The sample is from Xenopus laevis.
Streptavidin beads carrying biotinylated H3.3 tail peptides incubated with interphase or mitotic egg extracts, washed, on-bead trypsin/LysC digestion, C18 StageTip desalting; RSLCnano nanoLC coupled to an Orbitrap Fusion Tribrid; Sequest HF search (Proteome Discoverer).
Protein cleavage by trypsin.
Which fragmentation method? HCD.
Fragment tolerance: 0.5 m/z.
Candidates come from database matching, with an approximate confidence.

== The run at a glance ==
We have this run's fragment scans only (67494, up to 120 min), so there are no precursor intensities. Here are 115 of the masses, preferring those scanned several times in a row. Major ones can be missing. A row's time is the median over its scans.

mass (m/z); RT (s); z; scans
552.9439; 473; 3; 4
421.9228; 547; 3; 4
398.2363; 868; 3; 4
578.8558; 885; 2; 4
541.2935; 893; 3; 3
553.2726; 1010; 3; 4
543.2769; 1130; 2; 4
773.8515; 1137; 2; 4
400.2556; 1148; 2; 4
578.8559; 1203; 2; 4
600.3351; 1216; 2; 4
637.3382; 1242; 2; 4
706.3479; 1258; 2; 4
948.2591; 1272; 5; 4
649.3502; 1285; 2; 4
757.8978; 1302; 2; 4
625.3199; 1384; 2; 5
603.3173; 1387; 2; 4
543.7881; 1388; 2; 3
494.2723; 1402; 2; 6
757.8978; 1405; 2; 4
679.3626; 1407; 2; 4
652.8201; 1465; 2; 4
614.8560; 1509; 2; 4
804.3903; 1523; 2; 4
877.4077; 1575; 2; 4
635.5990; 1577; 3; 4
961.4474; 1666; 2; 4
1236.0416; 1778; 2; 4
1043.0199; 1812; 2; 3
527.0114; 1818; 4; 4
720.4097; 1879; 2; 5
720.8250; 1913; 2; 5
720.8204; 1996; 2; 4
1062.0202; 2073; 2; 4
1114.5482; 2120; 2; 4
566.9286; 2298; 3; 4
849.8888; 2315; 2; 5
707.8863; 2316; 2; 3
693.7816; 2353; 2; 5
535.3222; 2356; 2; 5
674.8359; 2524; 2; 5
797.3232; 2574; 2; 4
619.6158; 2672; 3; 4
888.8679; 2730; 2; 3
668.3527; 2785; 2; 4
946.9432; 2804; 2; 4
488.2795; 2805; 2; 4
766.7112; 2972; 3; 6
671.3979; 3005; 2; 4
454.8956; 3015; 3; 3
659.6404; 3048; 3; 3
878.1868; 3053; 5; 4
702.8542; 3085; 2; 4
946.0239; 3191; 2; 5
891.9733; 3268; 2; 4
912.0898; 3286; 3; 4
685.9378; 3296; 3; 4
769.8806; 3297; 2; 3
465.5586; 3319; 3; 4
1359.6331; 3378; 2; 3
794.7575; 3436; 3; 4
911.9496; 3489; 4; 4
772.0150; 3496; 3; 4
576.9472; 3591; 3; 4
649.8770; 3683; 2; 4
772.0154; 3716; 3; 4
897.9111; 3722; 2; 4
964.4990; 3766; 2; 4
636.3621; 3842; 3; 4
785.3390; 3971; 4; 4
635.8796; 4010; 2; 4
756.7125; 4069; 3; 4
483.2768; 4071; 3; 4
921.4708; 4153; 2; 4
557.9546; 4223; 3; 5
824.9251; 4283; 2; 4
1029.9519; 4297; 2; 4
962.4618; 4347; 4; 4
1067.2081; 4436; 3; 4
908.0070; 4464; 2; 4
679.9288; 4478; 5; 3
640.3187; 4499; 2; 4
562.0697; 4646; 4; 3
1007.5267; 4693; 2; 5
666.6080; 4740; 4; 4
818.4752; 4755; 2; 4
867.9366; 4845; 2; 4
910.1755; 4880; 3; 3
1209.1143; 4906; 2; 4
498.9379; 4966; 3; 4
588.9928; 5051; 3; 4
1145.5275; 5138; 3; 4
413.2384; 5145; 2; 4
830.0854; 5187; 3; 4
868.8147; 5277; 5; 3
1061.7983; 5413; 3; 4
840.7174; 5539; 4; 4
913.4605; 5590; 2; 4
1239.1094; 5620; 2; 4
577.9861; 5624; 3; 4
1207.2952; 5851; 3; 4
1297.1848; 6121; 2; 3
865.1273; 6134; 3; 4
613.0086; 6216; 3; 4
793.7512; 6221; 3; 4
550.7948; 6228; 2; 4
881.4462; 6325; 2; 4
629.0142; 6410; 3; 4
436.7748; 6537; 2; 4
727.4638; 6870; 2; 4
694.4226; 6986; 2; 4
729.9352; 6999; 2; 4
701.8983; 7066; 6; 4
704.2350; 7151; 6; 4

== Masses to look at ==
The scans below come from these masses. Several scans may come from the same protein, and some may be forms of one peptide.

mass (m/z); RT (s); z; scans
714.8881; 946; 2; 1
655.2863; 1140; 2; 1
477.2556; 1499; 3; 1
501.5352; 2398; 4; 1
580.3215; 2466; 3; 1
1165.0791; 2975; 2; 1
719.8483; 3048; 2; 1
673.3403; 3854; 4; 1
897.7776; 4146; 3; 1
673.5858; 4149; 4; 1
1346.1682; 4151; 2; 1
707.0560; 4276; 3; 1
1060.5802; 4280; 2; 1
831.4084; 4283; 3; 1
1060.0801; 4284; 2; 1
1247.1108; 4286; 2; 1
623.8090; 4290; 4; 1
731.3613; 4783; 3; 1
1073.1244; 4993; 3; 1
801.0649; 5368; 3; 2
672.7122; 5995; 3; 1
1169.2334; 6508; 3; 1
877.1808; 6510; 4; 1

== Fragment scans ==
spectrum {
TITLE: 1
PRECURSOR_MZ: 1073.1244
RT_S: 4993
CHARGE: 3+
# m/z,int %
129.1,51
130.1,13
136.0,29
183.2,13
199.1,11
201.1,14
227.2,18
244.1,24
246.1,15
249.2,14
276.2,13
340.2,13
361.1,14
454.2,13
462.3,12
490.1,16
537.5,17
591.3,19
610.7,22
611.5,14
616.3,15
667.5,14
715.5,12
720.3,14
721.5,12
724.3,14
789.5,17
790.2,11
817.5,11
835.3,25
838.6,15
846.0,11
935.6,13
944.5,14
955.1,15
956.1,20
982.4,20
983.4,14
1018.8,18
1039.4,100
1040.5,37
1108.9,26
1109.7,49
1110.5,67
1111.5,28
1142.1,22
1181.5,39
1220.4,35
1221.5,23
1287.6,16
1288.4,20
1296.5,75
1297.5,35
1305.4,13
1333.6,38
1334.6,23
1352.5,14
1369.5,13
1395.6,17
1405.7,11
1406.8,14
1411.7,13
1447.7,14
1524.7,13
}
Leading candidate: TGDQEERQEFINMDEVDAAGFDEEWTR (prob. 0.99)
Fragment assignments: {"y2": 276.2, "y3": 462.3, "y4": 591.3, "y5": 720.3, "y6": 835.3, "y7": 982.4, "y8": 1039.4, "y9": 1110.5, "y10": 1181.5, "y11": 1296.5, "y12": 1395.6, "y13": 1524.7, "b8": 944.5, "b10": 1220.4, "b10^2": 610.7, "b11": 1333.6, "b11^2": 667.5, "b12": 1447.7, "b12^2": 724.3, "b13^2": 790.2, "b17^2": 1018.8, "b14-H2O^2": 838.6, "b20-H2O^2": 1109.7, "b24-H2O^2": 1369.5, "a3": 246.1, "y7 iso1": 983.4, "y8 iso1": 1040.5, "y9 iso1": 1111.5, "b10 iso1": 1221.5, "y11 iso1": 1297.5, "b11 iso1": 1334.6}

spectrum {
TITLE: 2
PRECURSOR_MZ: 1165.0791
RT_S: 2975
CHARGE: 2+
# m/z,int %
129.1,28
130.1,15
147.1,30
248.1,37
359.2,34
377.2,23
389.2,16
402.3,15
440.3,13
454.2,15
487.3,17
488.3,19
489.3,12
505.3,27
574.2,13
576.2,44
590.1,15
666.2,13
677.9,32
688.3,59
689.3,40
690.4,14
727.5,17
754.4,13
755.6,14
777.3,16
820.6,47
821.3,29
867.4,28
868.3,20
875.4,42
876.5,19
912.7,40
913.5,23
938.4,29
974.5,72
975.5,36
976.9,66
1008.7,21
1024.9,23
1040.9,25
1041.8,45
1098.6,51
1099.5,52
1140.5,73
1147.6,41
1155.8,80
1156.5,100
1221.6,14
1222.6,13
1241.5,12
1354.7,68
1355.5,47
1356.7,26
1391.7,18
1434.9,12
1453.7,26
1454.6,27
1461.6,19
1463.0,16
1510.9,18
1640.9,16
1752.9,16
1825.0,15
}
Leading candidate: MREHSLLASDVDVGELAQETK as its M+1 isotope (prob. 0.99)
Fragment assignments: {"y1": 147.1, "y2": 248.1, "y3": 377.2, "y4": 505.3, "y5": 576.2, "y8": 875.4, "y9": 974.5, "y14": 1461.6, "y20^2": 1099.5, "b6": 754.4, "b7": 867.4, "b8": 938.4, "b10": 1140.5, "b12": 1354.7, "b12^2": 677.9, "b13": 1453.7, "b13^2": 727.5, "b15^2": 820.6, "b16": 1752.9, "b17^2": 912.7, "y1-H2O": 129.1, "y3-H2O": 359.2, "y4-NH3": 488.3, "b11-H2O": 1221.6, "a3": 389.2, "precursor-H2O^2": 1155.8, "precursor-NH3^2": 1156.5, "b7 iso1": 868.3, "y8 iso1": 876.5, "y9 iso1": 975.5, "b12 iso1": 1355.5, "b13 iso1": 1454.6}

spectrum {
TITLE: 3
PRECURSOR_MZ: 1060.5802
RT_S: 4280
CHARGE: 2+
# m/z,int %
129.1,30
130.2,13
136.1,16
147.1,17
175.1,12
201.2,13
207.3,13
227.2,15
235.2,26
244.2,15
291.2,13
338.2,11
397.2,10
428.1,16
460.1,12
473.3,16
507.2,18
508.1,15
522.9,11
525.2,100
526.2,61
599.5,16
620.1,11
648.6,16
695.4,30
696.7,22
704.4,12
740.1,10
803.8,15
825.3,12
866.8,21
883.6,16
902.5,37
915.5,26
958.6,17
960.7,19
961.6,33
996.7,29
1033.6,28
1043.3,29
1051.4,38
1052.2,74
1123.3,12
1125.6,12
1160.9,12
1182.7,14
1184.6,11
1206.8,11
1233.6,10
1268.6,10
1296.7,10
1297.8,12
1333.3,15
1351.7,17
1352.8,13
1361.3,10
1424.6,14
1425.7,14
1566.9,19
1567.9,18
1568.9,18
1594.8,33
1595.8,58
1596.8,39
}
Leading candidate: NSDRTPLVSVLLEGLPHSGK as its M+1 isotope (prob. 0.99)
Fragment assignments: {"y1": 147.1, "y3": 291.2, "y4": 428.1, "y5": 525.2, "y7": 695.4, "y17^2": 902.5, "b4": 473.3, "b8": 883.6, "b11": 1182.7, "b13": 1424.6, "b15": 1594.8, "b18^2": 958.6, "y1-H2O": 129.1, "y5-H2O": 507.2, "y10-NH3": 1033.6, "precursor-H2O^2": 1051.4, "b13 iso1": 1425.7}

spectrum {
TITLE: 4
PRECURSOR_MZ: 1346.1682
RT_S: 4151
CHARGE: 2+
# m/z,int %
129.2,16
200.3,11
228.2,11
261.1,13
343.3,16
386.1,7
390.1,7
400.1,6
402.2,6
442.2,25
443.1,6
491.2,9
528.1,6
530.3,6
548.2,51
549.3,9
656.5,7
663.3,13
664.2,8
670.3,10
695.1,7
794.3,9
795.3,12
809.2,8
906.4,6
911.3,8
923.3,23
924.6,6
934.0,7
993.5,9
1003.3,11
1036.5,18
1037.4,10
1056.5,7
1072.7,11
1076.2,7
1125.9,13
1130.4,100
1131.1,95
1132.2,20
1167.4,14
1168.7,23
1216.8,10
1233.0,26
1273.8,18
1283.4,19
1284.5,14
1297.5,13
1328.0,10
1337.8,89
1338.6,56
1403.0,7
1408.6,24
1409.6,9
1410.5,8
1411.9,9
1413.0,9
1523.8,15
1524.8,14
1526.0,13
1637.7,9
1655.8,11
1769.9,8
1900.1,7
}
Leading candidate: NLDVVEQEKIDKLMIEMDGTENK (prob. 0.99)
Fragment assignments: {"y2": 261.1, "y3": 390.1, "y4": 491.2, "y5": 548.2, "y6": 663.3, "y7": 794.3, "y8": 923.3, "y9": 1036.5, "y10": 1167.4, "y12": 1408.6, "y13": 1523.8, "y18^2": 1076.2, "y21^2": 1233.0, "b2": 228.2, "b3": 343.3, "b4": 442.2, "b6": 670.3, "b10": 1168.7, "b14": 1655.8, "b18^2": 1072.7, "y5-H2O": 530.3, "y8-NH3": 906.4, "b14-H2O": 1637.7, "b4 iso1": 443.1, "y5 iso1": 549.3, "y12 iso1": 1409.6}

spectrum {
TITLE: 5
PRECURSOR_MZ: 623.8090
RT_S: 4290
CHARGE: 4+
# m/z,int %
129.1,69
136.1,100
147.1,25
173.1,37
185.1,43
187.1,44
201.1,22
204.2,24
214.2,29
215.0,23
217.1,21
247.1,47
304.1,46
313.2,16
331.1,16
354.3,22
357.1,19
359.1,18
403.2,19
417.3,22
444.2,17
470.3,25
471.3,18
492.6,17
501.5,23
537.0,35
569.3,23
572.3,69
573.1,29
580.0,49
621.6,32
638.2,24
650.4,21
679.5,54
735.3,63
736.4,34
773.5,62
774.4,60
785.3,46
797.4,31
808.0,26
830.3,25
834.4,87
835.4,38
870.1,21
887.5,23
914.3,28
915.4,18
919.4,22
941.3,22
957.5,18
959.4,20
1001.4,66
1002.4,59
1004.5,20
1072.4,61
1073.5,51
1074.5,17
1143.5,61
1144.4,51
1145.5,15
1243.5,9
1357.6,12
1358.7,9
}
Leading candidate: AGYSDKIVIGMDVAASEFYRDGK (prob. 0.99)
Fragment assignments: {"y1": 147.1, "y2": 204.2, "y5": 638.2, "y6": 785.3, "y7": 914.3, "y8": 1001.4, "y9": 1072.4, "y9^2": 537.0, "y10": 1143.5, "y10^2": 572.3, "y11^2": 621.6, "y12": 1357.6, "y12^2": 679.5, "y14^2": 773.5, "y15^2": 830.3, "y22^3": 808.0, "b2": 129.1, "b7": 735.3, "b8": 834.4, "b10": 1004.5, "Y immonium": 136.1, "b7 iso1": 736.4, "b8 iso1": 835.4, "y7 iso1": 915.4, "y9 iso1": 1073.5, "y10 iso1": 1144.4, "y12 iso1": 1358.7}

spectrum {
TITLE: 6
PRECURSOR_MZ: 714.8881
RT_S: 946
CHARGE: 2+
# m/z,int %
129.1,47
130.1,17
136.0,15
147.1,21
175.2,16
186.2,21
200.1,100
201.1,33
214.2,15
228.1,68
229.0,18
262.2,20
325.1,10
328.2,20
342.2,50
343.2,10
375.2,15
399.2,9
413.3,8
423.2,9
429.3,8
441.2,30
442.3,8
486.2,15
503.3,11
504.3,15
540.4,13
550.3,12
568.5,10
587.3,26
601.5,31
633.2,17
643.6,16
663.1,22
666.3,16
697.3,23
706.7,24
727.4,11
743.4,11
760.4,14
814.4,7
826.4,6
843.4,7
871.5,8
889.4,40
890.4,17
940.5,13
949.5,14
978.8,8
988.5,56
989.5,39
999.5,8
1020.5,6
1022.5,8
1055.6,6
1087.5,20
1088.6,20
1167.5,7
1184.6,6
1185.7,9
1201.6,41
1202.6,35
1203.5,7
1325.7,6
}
Leading candidate: NLNVVEQEKIDK (prob. 0.99)
Fragment assignments: {"y1": 147.1, "y2": 262.2, "y3": 375.2, "y4": 503.3, "y6": 760.4, "y7": 889.4, "y8": 988.5, "y9": 1087.5, "y10": 1201.6, "y10^2": 601.5, "b2": 228.1, "b3": 342.2, "b4": 441.2, "b5": 540.4, "b10": 1167.5, "y1-H2O": 129.1, "y4-NH3": 486.2, "y6-NH3": 743.4, "y7-H2O": 871.5, "y10-NH3": 1184.6, "b3-NH3": 325.1, "b4-H2O": 423.2, "a2": 200.1, "a4": 413.3, "b4 iso1": 442.3, "y7 iso1": 890.4, "y8 iso1": 989.5, "y10 iso1": 1202.6}

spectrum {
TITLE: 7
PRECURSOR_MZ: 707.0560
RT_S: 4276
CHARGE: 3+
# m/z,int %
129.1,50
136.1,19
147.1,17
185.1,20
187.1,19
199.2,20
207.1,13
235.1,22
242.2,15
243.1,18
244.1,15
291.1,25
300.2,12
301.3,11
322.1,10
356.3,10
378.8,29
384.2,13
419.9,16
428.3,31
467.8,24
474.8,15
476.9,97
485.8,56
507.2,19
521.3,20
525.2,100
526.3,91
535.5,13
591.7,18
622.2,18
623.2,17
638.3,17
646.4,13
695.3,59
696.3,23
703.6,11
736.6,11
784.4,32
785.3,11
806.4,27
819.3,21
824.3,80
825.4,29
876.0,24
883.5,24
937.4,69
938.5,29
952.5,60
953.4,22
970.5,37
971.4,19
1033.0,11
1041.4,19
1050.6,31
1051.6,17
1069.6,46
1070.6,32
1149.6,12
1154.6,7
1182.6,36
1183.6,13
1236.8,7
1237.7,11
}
Leading candidate: NSDRTPLVSVLLEGLPHSGK (prob. 0.99)
Fragment assignments: {"y1": 147.1, "y3": 291.1, "y4": 428.3, "y5": 525.2, "y6": 638.3, "y7": 695.3, "y8": 824.3, "y9": 937.4, "y10": 1050.6, "y11": 1149.6, "y12": 1236.8, "b7": 784.4, "b8": 883.5, "b9": 970.5, "b9^2": 485.8, "b10": 1069.6, "b10^2": 535.5, "b11": 1182.6, "b11^2": 591.7, "y1-H2O": 129.1, "y2-NH3": 187.1, "y5-H2O": 507.2, "y8-H2O": 806.4, "b2-NH3": 185.1, "b9-H2O": 952.5, "a11": 1154.6, "y7 iso1": 696.3, "b7 iso1": 785.3, "y8 iso1": 825.4, "y9 iso1": 938.5, "b9-H2O iso1": 953.4, "b9 iso1": 971.4, "b10 iso1": 1070.6, "b11 iso1": 1183.6}

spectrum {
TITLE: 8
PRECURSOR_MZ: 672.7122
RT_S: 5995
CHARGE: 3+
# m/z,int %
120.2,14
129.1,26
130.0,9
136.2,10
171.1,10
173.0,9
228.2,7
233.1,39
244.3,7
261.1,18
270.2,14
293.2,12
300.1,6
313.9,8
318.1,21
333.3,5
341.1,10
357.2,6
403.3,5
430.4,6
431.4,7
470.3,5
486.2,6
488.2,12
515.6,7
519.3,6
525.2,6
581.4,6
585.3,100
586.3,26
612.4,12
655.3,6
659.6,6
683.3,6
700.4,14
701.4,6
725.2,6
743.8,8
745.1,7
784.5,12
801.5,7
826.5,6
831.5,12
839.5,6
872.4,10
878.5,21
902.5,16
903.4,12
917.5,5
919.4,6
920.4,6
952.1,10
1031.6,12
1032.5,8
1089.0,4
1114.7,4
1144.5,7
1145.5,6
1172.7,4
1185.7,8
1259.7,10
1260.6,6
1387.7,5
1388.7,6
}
Leading candidate: LFGLVVKDIEAMDPSILR (prob. 0.99)
Fragment assignments: {"y4": 488.2, "y5": 585.3, "y5^2": 293.2, "y6": 700.4, "y7": 831.5, "y8": 902.5, "y9": 1031.6, "y10": 1144.5, "y11": 1259.7, "y12": 1387.7, "y13^2": 743.8, "y16^2": 878.5, "y17^2": 952.1, "b2": 261.1, "b3": 318.1, "b4": 431.4, "b10": 1114.7, "b11": 1185.7, "y2-H2O": 270.2, "y4-H2O": 470.3, "y6-NH3": 683.3, "y14-H2O^2": 784.5, "b3-H2O": 300.1, "b6-NH3": 612.4, "a2": 233.1, "a4": 403.3, "F immonium": 120.2, "y5 iso1": 586.3, "y6 iso1": 701.4, "y8 iso1": 903.4, "y9 iso1": 1032.5, "y10 iso1": 1145.5, "y11 iso1": 1260.6}

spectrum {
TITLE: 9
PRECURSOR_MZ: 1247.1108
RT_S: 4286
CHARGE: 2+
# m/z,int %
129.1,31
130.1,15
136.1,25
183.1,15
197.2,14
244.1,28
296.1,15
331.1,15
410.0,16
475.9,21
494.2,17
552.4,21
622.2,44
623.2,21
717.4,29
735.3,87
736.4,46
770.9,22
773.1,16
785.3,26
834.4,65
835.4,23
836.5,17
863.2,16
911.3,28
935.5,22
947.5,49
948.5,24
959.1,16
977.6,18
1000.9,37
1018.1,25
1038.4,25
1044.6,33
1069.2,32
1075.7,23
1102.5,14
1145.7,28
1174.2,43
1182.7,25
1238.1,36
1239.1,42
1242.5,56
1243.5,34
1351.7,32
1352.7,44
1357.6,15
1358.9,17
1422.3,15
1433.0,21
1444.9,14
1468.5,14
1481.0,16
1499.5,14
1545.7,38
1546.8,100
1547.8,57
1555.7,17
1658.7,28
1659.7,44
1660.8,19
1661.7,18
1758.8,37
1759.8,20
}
Leading candidate: AGYSDKIVIGMDVAASEFYRDGK as its M+1 isotope (prob. 0.90)
Fragment assignments: {"y6": 785.3, "y11": 1242.5, "y12": 1357.6, "y14": 1545.7, "y15": 1658.7, "y21^2": 1182.7, "b5": 494.2, "b6": 622.2, "b7": 735.3, "b8": 834.4, "b9": 947.5, "b7-H2O": 717.4, "b2 or y1-H2O": 129.1, "Y immonium": 136.1, "b6 iso1": 623.2, "b7 iso1": 736.4, "b8 iso1": 835.4, "b9 iso1": 948.5, "y11 iso1": 1243.5}

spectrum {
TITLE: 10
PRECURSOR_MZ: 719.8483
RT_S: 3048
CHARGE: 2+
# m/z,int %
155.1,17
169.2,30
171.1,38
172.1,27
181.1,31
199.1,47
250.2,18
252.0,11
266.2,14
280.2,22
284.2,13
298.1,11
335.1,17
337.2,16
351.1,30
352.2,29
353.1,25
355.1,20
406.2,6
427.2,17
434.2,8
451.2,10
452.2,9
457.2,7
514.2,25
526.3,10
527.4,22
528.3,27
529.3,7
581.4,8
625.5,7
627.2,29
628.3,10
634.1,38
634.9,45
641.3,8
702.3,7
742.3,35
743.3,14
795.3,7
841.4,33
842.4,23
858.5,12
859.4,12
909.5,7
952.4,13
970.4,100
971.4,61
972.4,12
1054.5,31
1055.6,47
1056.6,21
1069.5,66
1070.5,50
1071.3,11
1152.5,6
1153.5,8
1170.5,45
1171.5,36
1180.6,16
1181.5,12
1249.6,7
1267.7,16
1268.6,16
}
Leading candidate: GNPTVEVDLYTCK (prob. 0.99)
Fragment assignments: {"y2": 250.2, "y3": 351.1, "y4": 514.2, "y5": 627.2, "y6": 742.3, "y7": 841.4, "y8": 970.4, "y9": 1069.5, "y10": 1170.5, "y11": 1267.7, "y11^2": 634.1, "b2": 172.1, "y8-H2O": 952.4, "y9-H2O^2": 526.3, "y10-H2O": 1152.5, "y10-NH3": 1153.5, "y11-H2O": 1249.6, "b2-NH3": 155.1, "b3-NH3": 252.0, "b5-H2O": 451.2, "b6-NH3": 581.4, "b8-NH3": 795.3, "y5 iso1": 628.3, "y6 iso1": 743.3, "y7 iso1": 842.4, "y8 iso1": 971.4, "y9 iso1": 1070.5, "y10 iso1": 1171.5}

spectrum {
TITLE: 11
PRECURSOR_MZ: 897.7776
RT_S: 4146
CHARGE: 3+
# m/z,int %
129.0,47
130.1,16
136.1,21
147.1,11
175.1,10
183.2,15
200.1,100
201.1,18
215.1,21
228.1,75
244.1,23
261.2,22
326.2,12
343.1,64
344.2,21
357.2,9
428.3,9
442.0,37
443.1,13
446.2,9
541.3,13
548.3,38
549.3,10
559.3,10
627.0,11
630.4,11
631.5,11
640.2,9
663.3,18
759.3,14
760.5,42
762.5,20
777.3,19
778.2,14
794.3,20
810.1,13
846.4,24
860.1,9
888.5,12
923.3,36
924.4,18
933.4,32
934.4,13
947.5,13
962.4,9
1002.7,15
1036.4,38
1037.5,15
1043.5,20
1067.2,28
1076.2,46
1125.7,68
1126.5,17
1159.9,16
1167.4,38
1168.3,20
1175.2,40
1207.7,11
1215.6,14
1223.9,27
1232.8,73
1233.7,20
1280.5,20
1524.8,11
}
Same neutral mass as scan 4, in a different charge state and at about the same time. Shared peaks include that scan's y5, y6, y7, y8, y9, y10, y18^2 and y21^2.
Leading candidate: NLDVVEQEKIDKLMIEMDGTENK (prob. 0.99)
Fragment assignments: {"y1": 147.1, "y2": 261.2, "y5": 548.3, "y6": 663.3, "y7": 794.3, "y8": 923.3, "y9": 1036.4, "y10": 1167.4, "y11": 1280.5, "y13^2": 762.5, "y16^2": 947.5, "y18^2": 1076.2, "y19^2": 1125.7, "y20^2": 1175.2, "y21^2": 1232.8, "b2": 228.1, "b3": 343.1, "b4": 442.0, "b5": 541.3, "b13": 1524.8, "y1-H2O": 129.0, "y2-NH3": 244.1, "y7-NH3": 777.3, "y17-H2O^2": 1002.7, "y18-H2O^2": 1067.2, "a2": 200.1, "b4 iso1": 443.1, "y5 iso1": 549.3, "y8 iso1": 924.4, "y10 iso1": 1168.3}

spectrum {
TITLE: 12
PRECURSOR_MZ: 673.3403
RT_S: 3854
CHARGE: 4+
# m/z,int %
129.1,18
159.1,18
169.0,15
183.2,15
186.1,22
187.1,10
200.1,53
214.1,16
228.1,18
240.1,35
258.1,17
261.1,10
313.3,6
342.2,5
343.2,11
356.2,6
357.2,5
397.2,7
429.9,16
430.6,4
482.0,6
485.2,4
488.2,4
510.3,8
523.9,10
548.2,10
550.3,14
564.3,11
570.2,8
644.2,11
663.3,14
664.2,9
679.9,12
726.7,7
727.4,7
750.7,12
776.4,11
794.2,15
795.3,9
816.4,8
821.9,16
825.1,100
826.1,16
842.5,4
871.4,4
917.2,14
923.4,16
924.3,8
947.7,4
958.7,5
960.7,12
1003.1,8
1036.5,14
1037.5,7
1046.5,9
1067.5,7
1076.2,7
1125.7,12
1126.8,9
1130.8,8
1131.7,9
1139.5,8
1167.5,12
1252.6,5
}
Leading candidate: NLNVVEQEKIDKLMIEMDGTENK (prob. 0.99)
Fragment assignments: {"y2": 261.1, "y5": 548.2, "y6": 663.3, "y7": 794.2, "y8": 923.4, "y9": 1036.5, "y10": 1167.5, "y16^2": 947.7, "y18^2": 1076.2, "y19^2": 1125.7, "y19^3": 750.7, "y21^3": 821.9, "b2": 228.1, "b3": 342.2, "y1-H2O": 129.1, "a2": 200.1, "y7 iso1": 795.3, "y8 iso1": 924.3}

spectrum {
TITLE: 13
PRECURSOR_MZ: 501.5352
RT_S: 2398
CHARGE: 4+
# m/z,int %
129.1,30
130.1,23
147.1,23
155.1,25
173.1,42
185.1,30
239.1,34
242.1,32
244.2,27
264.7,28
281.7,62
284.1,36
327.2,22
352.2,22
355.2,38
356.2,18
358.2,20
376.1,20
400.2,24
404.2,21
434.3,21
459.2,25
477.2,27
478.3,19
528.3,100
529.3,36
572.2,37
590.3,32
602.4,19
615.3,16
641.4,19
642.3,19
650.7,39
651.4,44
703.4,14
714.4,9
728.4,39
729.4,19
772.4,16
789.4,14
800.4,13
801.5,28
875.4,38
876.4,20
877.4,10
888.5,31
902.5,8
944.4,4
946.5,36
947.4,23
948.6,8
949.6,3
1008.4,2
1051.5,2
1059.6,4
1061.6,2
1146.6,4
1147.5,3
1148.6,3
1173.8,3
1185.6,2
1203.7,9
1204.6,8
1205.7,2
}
Leading candidate: THHTILPGSIAFSLPQRK (prob. 0.99)
Fragment assignments: {"y1": 147.1, "y4": 528.3, "y4^2": 264.7, "y5": 641.4, "y6": 728.4, "y7": 875.4, "y8": 946.5, "y9": 1059.6, "y10": 1146.6, "y11": 1203.7, "y11^2": 602.4, "y12^2": 650.7, "y12^3": 434.3, "b2": 239.1, "b3": 376.1, "b4": 477.2, "b5": 590.3, "b6": 703.4, "b6^2": 352.2, "b7": 800.4, "b9": 944.4, "y1-H2O": 129.1, "b4-H2O": 459.2, "b5-H2O": 572.2, "a7": 772.4, "y12-NH3^2 or y12-H2O^2": 642.3, "y6 iso1": 729.4, "y7 iso1": 876.4, "y8 iso1": 947.4, "y10 iso1": 1147.5, "y11 iso1": 1204.6}

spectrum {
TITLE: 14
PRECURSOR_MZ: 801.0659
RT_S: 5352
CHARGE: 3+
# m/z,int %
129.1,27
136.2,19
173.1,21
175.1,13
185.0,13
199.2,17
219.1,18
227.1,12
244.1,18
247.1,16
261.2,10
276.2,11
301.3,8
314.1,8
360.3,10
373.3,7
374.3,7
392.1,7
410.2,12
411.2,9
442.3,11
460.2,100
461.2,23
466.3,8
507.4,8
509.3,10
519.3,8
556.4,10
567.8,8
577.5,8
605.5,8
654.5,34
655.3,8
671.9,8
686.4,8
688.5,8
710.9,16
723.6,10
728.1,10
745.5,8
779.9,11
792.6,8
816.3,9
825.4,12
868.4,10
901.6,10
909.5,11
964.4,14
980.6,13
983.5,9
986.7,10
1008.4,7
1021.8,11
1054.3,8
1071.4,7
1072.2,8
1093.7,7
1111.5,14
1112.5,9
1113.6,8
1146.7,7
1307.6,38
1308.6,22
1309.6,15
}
Leading candidate: LAM(+15.99)QEFMILPVGADSFKEAMR as its M+1 isotope (prob. 0.85) or LAMQEFM(+15.99)ILPVGADSFKEAMR as its M+1 isotope (prob. 0.15)
Too few site-determining ions to place the modification firmly.
Fragment assignments (best match): {"y1": 175.1, "y7": 868.4, "y8": 983.5, "y10": 1111.5, "y10^2": 556.4, "y12": 1307.6, "y12^2": 654.5, "y13^2": 710.9, "b2": 185.0, "b4": 460.2, "b9": 1093.7, "b3-H2O": 314.1, "b4-H2O": 442.3, "b4 iso1": 461.2, "y10 iso1": 1112.5, "y12 iso1": 1308.6}

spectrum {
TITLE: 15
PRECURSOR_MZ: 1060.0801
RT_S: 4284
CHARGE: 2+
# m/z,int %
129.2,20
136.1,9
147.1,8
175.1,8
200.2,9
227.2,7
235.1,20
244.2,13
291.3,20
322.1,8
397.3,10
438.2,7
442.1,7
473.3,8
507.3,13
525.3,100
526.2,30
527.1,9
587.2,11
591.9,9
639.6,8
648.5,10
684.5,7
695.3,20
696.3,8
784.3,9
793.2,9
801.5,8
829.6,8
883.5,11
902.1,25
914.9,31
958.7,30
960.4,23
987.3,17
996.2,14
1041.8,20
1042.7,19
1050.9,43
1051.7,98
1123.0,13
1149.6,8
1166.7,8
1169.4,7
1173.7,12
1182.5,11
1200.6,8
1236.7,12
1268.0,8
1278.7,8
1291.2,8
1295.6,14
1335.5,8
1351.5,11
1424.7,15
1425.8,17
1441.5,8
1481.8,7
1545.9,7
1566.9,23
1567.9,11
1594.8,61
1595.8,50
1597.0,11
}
Same neutral mass as scan 7, in a different charge state and at about the same time. Shared peaks include that scan's b11, b11^2, y1, y3, y5, y7, y11 and y12.
Leading candidate: NSDRTPLVSVLLEGLPHSGK (prob. 0.99)
Fragment assignments: {"y1": 147.1, "y3": 291.3, "y5": 525.3, "y7": 695.3, "y11": 1149.6, "y12": 1236.7, "y13": 1335.5, "y15": 1545.9, "y17^2": 902.1, "b4": 473.3, "b7": 784.3, "b8": 883.5, "b11": 1182.5, "b11^2": 591.9, "b12": 1295.6, "b12^2": 648.5, "b13": 1424.7, "b14": 1481.8, "b15": 1594.8, "b17^2": 914.9, "b18^2": 958.7, "y1-H2O": 129.2, "y5-H2O": 507.3, "b12-NH3": 1278.7, "precursor-H2O^2": 1050.9, "y5 iso1": 526.2, "y7 iso1": 696.3, "b15 iso1": 1595.8}

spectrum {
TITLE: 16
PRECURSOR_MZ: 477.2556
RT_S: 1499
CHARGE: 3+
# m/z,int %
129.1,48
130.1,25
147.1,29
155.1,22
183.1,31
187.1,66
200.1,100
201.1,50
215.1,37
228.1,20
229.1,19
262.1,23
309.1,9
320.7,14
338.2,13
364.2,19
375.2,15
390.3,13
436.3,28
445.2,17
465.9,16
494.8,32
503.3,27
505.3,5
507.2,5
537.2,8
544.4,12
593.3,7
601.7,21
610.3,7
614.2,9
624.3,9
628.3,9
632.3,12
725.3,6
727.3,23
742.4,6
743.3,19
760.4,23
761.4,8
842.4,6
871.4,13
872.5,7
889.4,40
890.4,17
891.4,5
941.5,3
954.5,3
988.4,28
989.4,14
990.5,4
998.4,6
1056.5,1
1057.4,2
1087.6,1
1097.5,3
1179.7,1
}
Against scan 11, this peptide measures about 1261.57 Da lighter. The peaks in common include that scan's b2 and y1. Moved by the same mass, divided by the ion's charge: scan 11's y18^2 to 445.2 (y7^2 here), y19^2 to 494.8 (y8^2 here), y20^2 to 544.4 (y9^2 here), y21^2 to 601.7 (y10^2 here).
Leading candidate: NLDVVEQEKIDK (prob. 0.99)
Fragment assignments: {"y1": 147.1, "y2": 262.1, "y3": 375.2, "y4": 503.3, "y5": 632.3, "y6": 760.4, "y7": 889.4, "y7^2": 445.2, "y8": 988.4, "y8^2": 494.8, "y9": 1087.6, "y9^2": 544.4, "y10^2": 601.7, "b2": 228.1, "y1-H2O": 129.1, "y5-H2O": 614.2, "y6-H2O": 742.4, "y7-H2O": 871.4, "y7-H2O^2": 436.3, "a2": 200.1, "y6 iso1": 761.4, "y7-H2O iso1": 872.5, "y7 iso1": 890.4, "y8 iso1": 989.4}

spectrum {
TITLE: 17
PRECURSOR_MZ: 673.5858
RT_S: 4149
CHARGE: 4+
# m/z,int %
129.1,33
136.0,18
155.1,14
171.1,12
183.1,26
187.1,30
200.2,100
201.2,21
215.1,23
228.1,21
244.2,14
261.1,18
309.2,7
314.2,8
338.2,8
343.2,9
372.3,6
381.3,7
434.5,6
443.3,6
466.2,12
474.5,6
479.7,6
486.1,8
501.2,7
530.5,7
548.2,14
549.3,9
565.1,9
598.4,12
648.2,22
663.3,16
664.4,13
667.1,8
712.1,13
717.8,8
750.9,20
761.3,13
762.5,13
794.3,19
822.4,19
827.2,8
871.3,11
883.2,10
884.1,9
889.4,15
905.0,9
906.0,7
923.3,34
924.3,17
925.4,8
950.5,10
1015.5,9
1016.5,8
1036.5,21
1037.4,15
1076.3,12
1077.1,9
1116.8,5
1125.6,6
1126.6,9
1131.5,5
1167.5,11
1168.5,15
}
Same neutral mass as scan 11, in a different charge state and at about the same time. The peaks in common include scan 11's y5, y6, y7, y8, y9, y10, y18^2 and y19^2.
Leading candidate: NLDVVEQEKIDKLMIEMDGTENK (prob. 0.99)
Fragment assignments: {"y2": 261.1, "y5": 548.2, "y6": 663.3, "y7": 794.3, "y8": 923.3, "y9": 1036.5, "y10": 1167.5, "y15^2": 883.2, "y18^2": 1076.3, "y18^3": 717.8, "y19^2": 1125.6, "y19^3": 750.9, "y21^3": 822.4, "b2": 228.1, "b3": 343.2, "b10": 1168.5, "y1-H2O": 129.1, "a2": 200.2, "y8 iso1": 924.3, "y9 iso1": 1037.4}

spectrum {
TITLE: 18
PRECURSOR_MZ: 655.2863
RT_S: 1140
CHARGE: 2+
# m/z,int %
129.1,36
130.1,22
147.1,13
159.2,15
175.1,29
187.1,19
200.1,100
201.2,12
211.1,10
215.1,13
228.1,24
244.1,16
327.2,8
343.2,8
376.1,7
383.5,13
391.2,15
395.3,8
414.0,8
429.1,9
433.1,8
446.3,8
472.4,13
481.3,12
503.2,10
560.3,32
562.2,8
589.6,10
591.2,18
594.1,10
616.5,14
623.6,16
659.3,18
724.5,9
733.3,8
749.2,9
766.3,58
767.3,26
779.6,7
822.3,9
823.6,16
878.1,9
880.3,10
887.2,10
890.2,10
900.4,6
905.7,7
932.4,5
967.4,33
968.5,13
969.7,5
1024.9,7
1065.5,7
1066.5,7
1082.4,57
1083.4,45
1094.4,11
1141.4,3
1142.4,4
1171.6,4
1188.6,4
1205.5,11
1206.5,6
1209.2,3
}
Leading candidate: NIDSNPYDTDR (prob. 0.95)
Fragment assignments: {"y1": 175.1, "y3": 391.2, "y6": 766.3, "y7": 880.3, "y8": 967.4, "y9": 1082.4, "b2": 228.1, "b3": 343.2, "y6-NH3": 749.2, "y9-NH3": 1065.5, "b2-NH3": 211.1, "a2": 200.1, "y6 iso1": 767.3, "y8 iso1": 968.5, "y9 iso1": 1083.4}

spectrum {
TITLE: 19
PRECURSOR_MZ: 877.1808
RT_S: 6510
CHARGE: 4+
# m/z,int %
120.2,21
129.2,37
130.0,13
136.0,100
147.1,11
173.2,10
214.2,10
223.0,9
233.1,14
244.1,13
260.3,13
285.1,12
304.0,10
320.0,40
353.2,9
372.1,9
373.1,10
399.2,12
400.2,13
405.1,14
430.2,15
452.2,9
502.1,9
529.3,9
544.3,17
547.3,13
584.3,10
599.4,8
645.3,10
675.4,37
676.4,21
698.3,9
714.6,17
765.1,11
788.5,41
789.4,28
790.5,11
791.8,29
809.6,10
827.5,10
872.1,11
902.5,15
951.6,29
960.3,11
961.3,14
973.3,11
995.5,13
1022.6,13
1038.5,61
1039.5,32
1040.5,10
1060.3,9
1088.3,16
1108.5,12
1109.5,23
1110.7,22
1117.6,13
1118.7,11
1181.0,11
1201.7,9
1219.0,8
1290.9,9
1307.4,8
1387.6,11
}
Leading candidate: GDFINSLGNDIKPAFGTNQEDYASYIMNGIIK (prob. 0.99)
Fragment assignments: {"y1": 147.1, "y2": 260.3, "y3": 373.1, "y4": 430.2, "y5": 544.3, "y6": 675.4, "y7": 788.5, "y8": 951.6, "y9": 1038.5, "y10": 1109.5, "y12": 1387.6, "y21^2": 1181.0, "b2": 173.2, "b3": 320.0, "b5": 547.3, "b19^2": 995.5, "b20^2": 1060.3, "b21^2": 1117.6, "y1-H2O": 129.2, "b5-H2O": 529.3, "F immonium": 120.2, "Y immonium": 136.0, "y6 iso1": 676.4, "y9 iso1": 1039.5}

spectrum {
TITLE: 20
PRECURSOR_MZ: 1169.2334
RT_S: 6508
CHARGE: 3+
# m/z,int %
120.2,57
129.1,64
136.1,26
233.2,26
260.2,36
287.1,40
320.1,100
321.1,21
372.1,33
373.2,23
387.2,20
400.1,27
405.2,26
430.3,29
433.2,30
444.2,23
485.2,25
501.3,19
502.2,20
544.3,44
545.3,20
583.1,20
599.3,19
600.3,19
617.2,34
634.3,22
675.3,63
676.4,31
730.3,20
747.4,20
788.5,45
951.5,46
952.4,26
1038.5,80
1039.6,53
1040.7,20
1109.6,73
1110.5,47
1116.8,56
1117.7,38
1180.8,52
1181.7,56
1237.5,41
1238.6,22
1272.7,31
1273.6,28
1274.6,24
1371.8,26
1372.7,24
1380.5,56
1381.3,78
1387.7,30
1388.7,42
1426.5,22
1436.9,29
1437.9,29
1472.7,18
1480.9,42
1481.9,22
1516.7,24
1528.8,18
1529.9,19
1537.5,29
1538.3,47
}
Same neutral mass as scan 19, in a different charge state and at about the same time. The peaks in common include that scan's y5, y6, y7, y8, y9, y10, y12 and y21^2.
Leading candidate: GDFINSLGNDIKPAFGTNQEDYASYIMNGIIK (prob. 0.99)
Fragment assignments: {"y2": 260.2, "y3": 373.2, "y4": 430.3, "y5": 544.3, "y6": 675.3, "y7": 788.5, "y8": 951.5, "y9": 1038.5, "y10": 1109.6, "y11": 1272.7, "y12": 1387.7, "y13": 1516.7, "y20^2": 1116.8, "y21^2": 1180.8, "y22^2": 1237.5, "y25^2": 1380.5, "y26^2": 1436.9, "y28^2": 1537.5, "b3": 320.1, "b4": 433.2, "b6": 634.3, "b7": 747.4, "b13": 1371.8, "y1-H2O": 129.1, "b6-NH3": 617.2, "b7-NH3": 730.3, "b27-H2O^2": 1472.7, "a4": 405.2, "F immonium": 120.2, "Y immonium": 136.1, "y5 iso1": 545.3, "y6 iso1": 676.4, "y8 iso1": 952.4, "y9 iso1": 1039.6, "y10 iso1": 1110.5, "y11 iso1": 1273.6, "b13 iso1": 1372.7}

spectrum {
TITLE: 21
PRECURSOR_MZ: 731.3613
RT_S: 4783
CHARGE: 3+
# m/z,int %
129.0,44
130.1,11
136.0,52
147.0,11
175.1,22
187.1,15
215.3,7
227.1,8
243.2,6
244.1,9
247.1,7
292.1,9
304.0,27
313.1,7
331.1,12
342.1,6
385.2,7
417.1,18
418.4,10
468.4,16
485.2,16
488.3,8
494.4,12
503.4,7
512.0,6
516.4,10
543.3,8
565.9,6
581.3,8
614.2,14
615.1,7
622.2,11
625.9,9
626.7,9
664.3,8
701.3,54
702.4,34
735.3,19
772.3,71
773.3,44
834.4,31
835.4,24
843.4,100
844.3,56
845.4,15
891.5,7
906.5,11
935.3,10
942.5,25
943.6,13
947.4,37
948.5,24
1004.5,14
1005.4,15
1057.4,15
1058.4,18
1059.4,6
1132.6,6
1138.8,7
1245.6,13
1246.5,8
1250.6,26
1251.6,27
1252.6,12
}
Relative to scan 5, this peptide measures about 300.14 Da lighter. Shared peaks include scan 5's b2, b7, b8 and b10. Shifted by that mass: that scan's y6 to 485.2 (y3 here), y7 to 614.2 (y4 here), y8 to 701.3 (y5 here), y9 to 772.3 (y6 here), y10 to 843.4 (y7 here).
Leading candidate: AGYSDKIVIGMDVAASEFYR (prob. 0.99)
Fragment assignments: {"y1": 175.1, "y3": 485.2, "y3^2": 243.2, "y4": 614.2, "y5": 701.3, "y6": 772.3, "y7": 843.4, "y9": 1057.4, "y11": 1245.6, "b2": 129.0, "b3": 292.1, "b6": 622.2, "b7": 735.3, "b8": 834.4, "b9": 947.4, "b10": 1004.5, "b12": 1250.6, "b12^2": 625.9, "y8 or y17-NH3^2": 942.5, "Y immonium": 136.0, "y4 iso1": 615.1, "y6 iso1": 773.3, "y7 iso1": 844.3, "b9 iso1": 948.5, "y11 iso1": 1246.5}

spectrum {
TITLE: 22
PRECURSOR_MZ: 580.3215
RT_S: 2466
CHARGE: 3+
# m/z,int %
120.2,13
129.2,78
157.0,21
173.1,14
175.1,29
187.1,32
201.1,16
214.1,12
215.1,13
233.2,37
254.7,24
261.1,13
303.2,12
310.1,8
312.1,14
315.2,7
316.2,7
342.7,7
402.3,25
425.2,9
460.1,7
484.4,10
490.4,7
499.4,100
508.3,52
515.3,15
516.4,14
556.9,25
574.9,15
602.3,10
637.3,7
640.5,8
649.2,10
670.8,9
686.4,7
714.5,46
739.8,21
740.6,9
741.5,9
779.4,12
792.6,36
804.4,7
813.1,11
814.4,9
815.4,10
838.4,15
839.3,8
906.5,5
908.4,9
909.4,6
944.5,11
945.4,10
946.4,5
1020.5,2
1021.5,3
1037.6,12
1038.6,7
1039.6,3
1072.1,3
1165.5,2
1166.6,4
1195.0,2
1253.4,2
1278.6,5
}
Leading candidate: FLSLLKEEAAEPVHR (prob. 0.99)
Fragment assignments: {"y1": 175.1, "y2": 312.1, "y4": 508.3, "y5": 637.3, "y7": 779.4, "y8": 908.4, "y9": 1037.6, "y10": 1165.5, "y11": 1278.6, "y13^2": 739.8, "b2": 261.1, "b13^2": 714.5, "y9-NH3": 1020.5, "a2": 233.2, "y1-H2O or y2^2": 157.0, "y4^2 or y7-H2O^3": 254.7, "F immonium": 120.2, "y8 iso1": 909.4, "y9 iso1": 1038.6}

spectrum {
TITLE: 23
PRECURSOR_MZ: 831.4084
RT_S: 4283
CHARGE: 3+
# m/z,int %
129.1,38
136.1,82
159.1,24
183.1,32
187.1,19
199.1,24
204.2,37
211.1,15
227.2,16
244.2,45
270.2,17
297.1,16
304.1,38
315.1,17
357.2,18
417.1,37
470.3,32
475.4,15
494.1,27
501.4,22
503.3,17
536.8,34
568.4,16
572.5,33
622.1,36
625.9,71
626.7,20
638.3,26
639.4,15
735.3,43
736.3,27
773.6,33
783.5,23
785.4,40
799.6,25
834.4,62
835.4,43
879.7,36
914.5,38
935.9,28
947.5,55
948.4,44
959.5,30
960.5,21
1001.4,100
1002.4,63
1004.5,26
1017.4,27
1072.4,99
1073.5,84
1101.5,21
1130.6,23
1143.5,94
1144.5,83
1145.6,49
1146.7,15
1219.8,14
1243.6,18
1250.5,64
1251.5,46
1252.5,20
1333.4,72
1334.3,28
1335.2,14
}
Same neutral mass as scan 5, at another charge and at about the same time. Shared peaks include that scan's y7, y8, y9, y9^2, y10, y10^2, y11^2 and y14^2.
Leading candidate: AGYSDKIVIGMDVAASEFYRDGK (prob. 0.99)
Fragment assignments: {"y2": 204.2, "y4": 475.4, "y5": 638.3, "y6": 785.4, "y7": 914.5, "y8": 1001.4, "y8^2": 501.4, "y9": 1072.4, "y9^2": 536.8, "y10": 1143.5, "y10^2": 572.5, "y11^2": 622.1, "y14^2": 773.6, "y16^2": 879.7, "y17^2": 935.9, "y20^2": 1101.5, "b2": 129.1, "b5": 494.1, "b7": 735.3, "b8": 834.4, "b9": 947.5, "b10": 1004.5, "b11^2": 568.4, "b12": 1250.5, "b12^2": 625.9, "y2-NH3": 187.1, "Y immonium": 136.1, "y8 iso1": 1002.4, "y9 iso1": 1073.5, "y10 iso1": 1144.5, "b12 iso1": 1251.5}

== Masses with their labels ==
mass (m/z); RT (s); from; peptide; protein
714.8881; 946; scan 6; NLNVVEQEKIDK; eno1
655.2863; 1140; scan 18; NIDSNPYDTDR; nsf.L
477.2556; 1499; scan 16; NLDVVEQEKIDK; eno1 (or a close relative)
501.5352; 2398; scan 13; THHTILPGSIAFSLPQRK; nsf.L
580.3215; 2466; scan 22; FLSLLKEEAAEPVHR; nsf.L
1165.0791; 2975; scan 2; MREHSLLASDVDVGELAQETK as its M+1 isotope; nsf.L
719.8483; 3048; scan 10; GNPTVEVDLYTCK; eno1
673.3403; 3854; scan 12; NLNVVEQEKIDKLMIEMDGTENK; eno1
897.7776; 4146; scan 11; NLDVVEQEKIDKLMIEMDGTENK; eno1 (or a close relative)
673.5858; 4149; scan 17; NLDVVEQEKIDKLMIEMDGTENK; eno1 (or a close relative)
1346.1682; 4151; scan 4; NLDVVEQEKIDKLMIEMDGTENK; eno1 (or a close relative)
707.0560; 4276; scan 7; NSDRTPLVSVLLEGLPHSGK; nsf.L
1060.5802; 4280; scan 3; NSDRTPLVSVLLEGLPHSGK as its M+1 isotope; nsf.L
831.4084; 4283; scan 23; AGYSDKIVIGMDVAASEFYRDGK; a variant or close relative of eno1
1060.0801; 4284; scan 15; NSDRTPLVSVLLEGLPHSGK; nsf.L
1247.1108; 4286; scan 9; AGYSDKIVIGMDVAASEFYRDGK as its M+1 isotope; a variant or close relative of eno1
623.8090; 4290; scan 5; AGYSDKIVIGMDVAASEFYRDGK; a variant or close relative of eno1
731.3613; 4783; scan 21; AGYSDKIVIGMDVAASEFYR; a variant or close relative of eno1
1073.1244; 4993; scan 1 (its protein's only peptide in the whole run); TGDQEERQEFINMDEVDAAGFDEEWTR; mlf2.L (rests on one peptide)
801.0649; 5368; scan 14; LAM(+15.99)QEFMILPVGADSFKEAMR as its M+1 isotope (site uncertain); eno1
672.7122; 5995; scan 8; LFGLVVKDIEAMDPSILR; nsf.L
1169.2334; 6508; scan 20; GDFINSLGNDIKPAFGTNQEDYASYIMNGIIK; nsf.L
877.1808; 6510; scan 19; GDFINSLGNDIKPAFGTNQEDYASYIMNGIIK; nsf.L

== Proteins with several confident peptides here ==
- Scans 2, 3, 7, 8, 13, 15, 18, 19, 20 and 22: 7 peptides of Vesicle-fusing ATPase (nsf.L, A0A8J1LQF9). These scans cover residues 51-68, 106-116, 144-161, 414-434, 478-509, 530-549 and 729-743 of its 746 residues.
- Scans 4, 5, 6, 9, 10, 11, 12, 14, 16, 17, 21 and 23: 8 peptides of Alpha-enolase (eno1, P08734) or of its close relatives.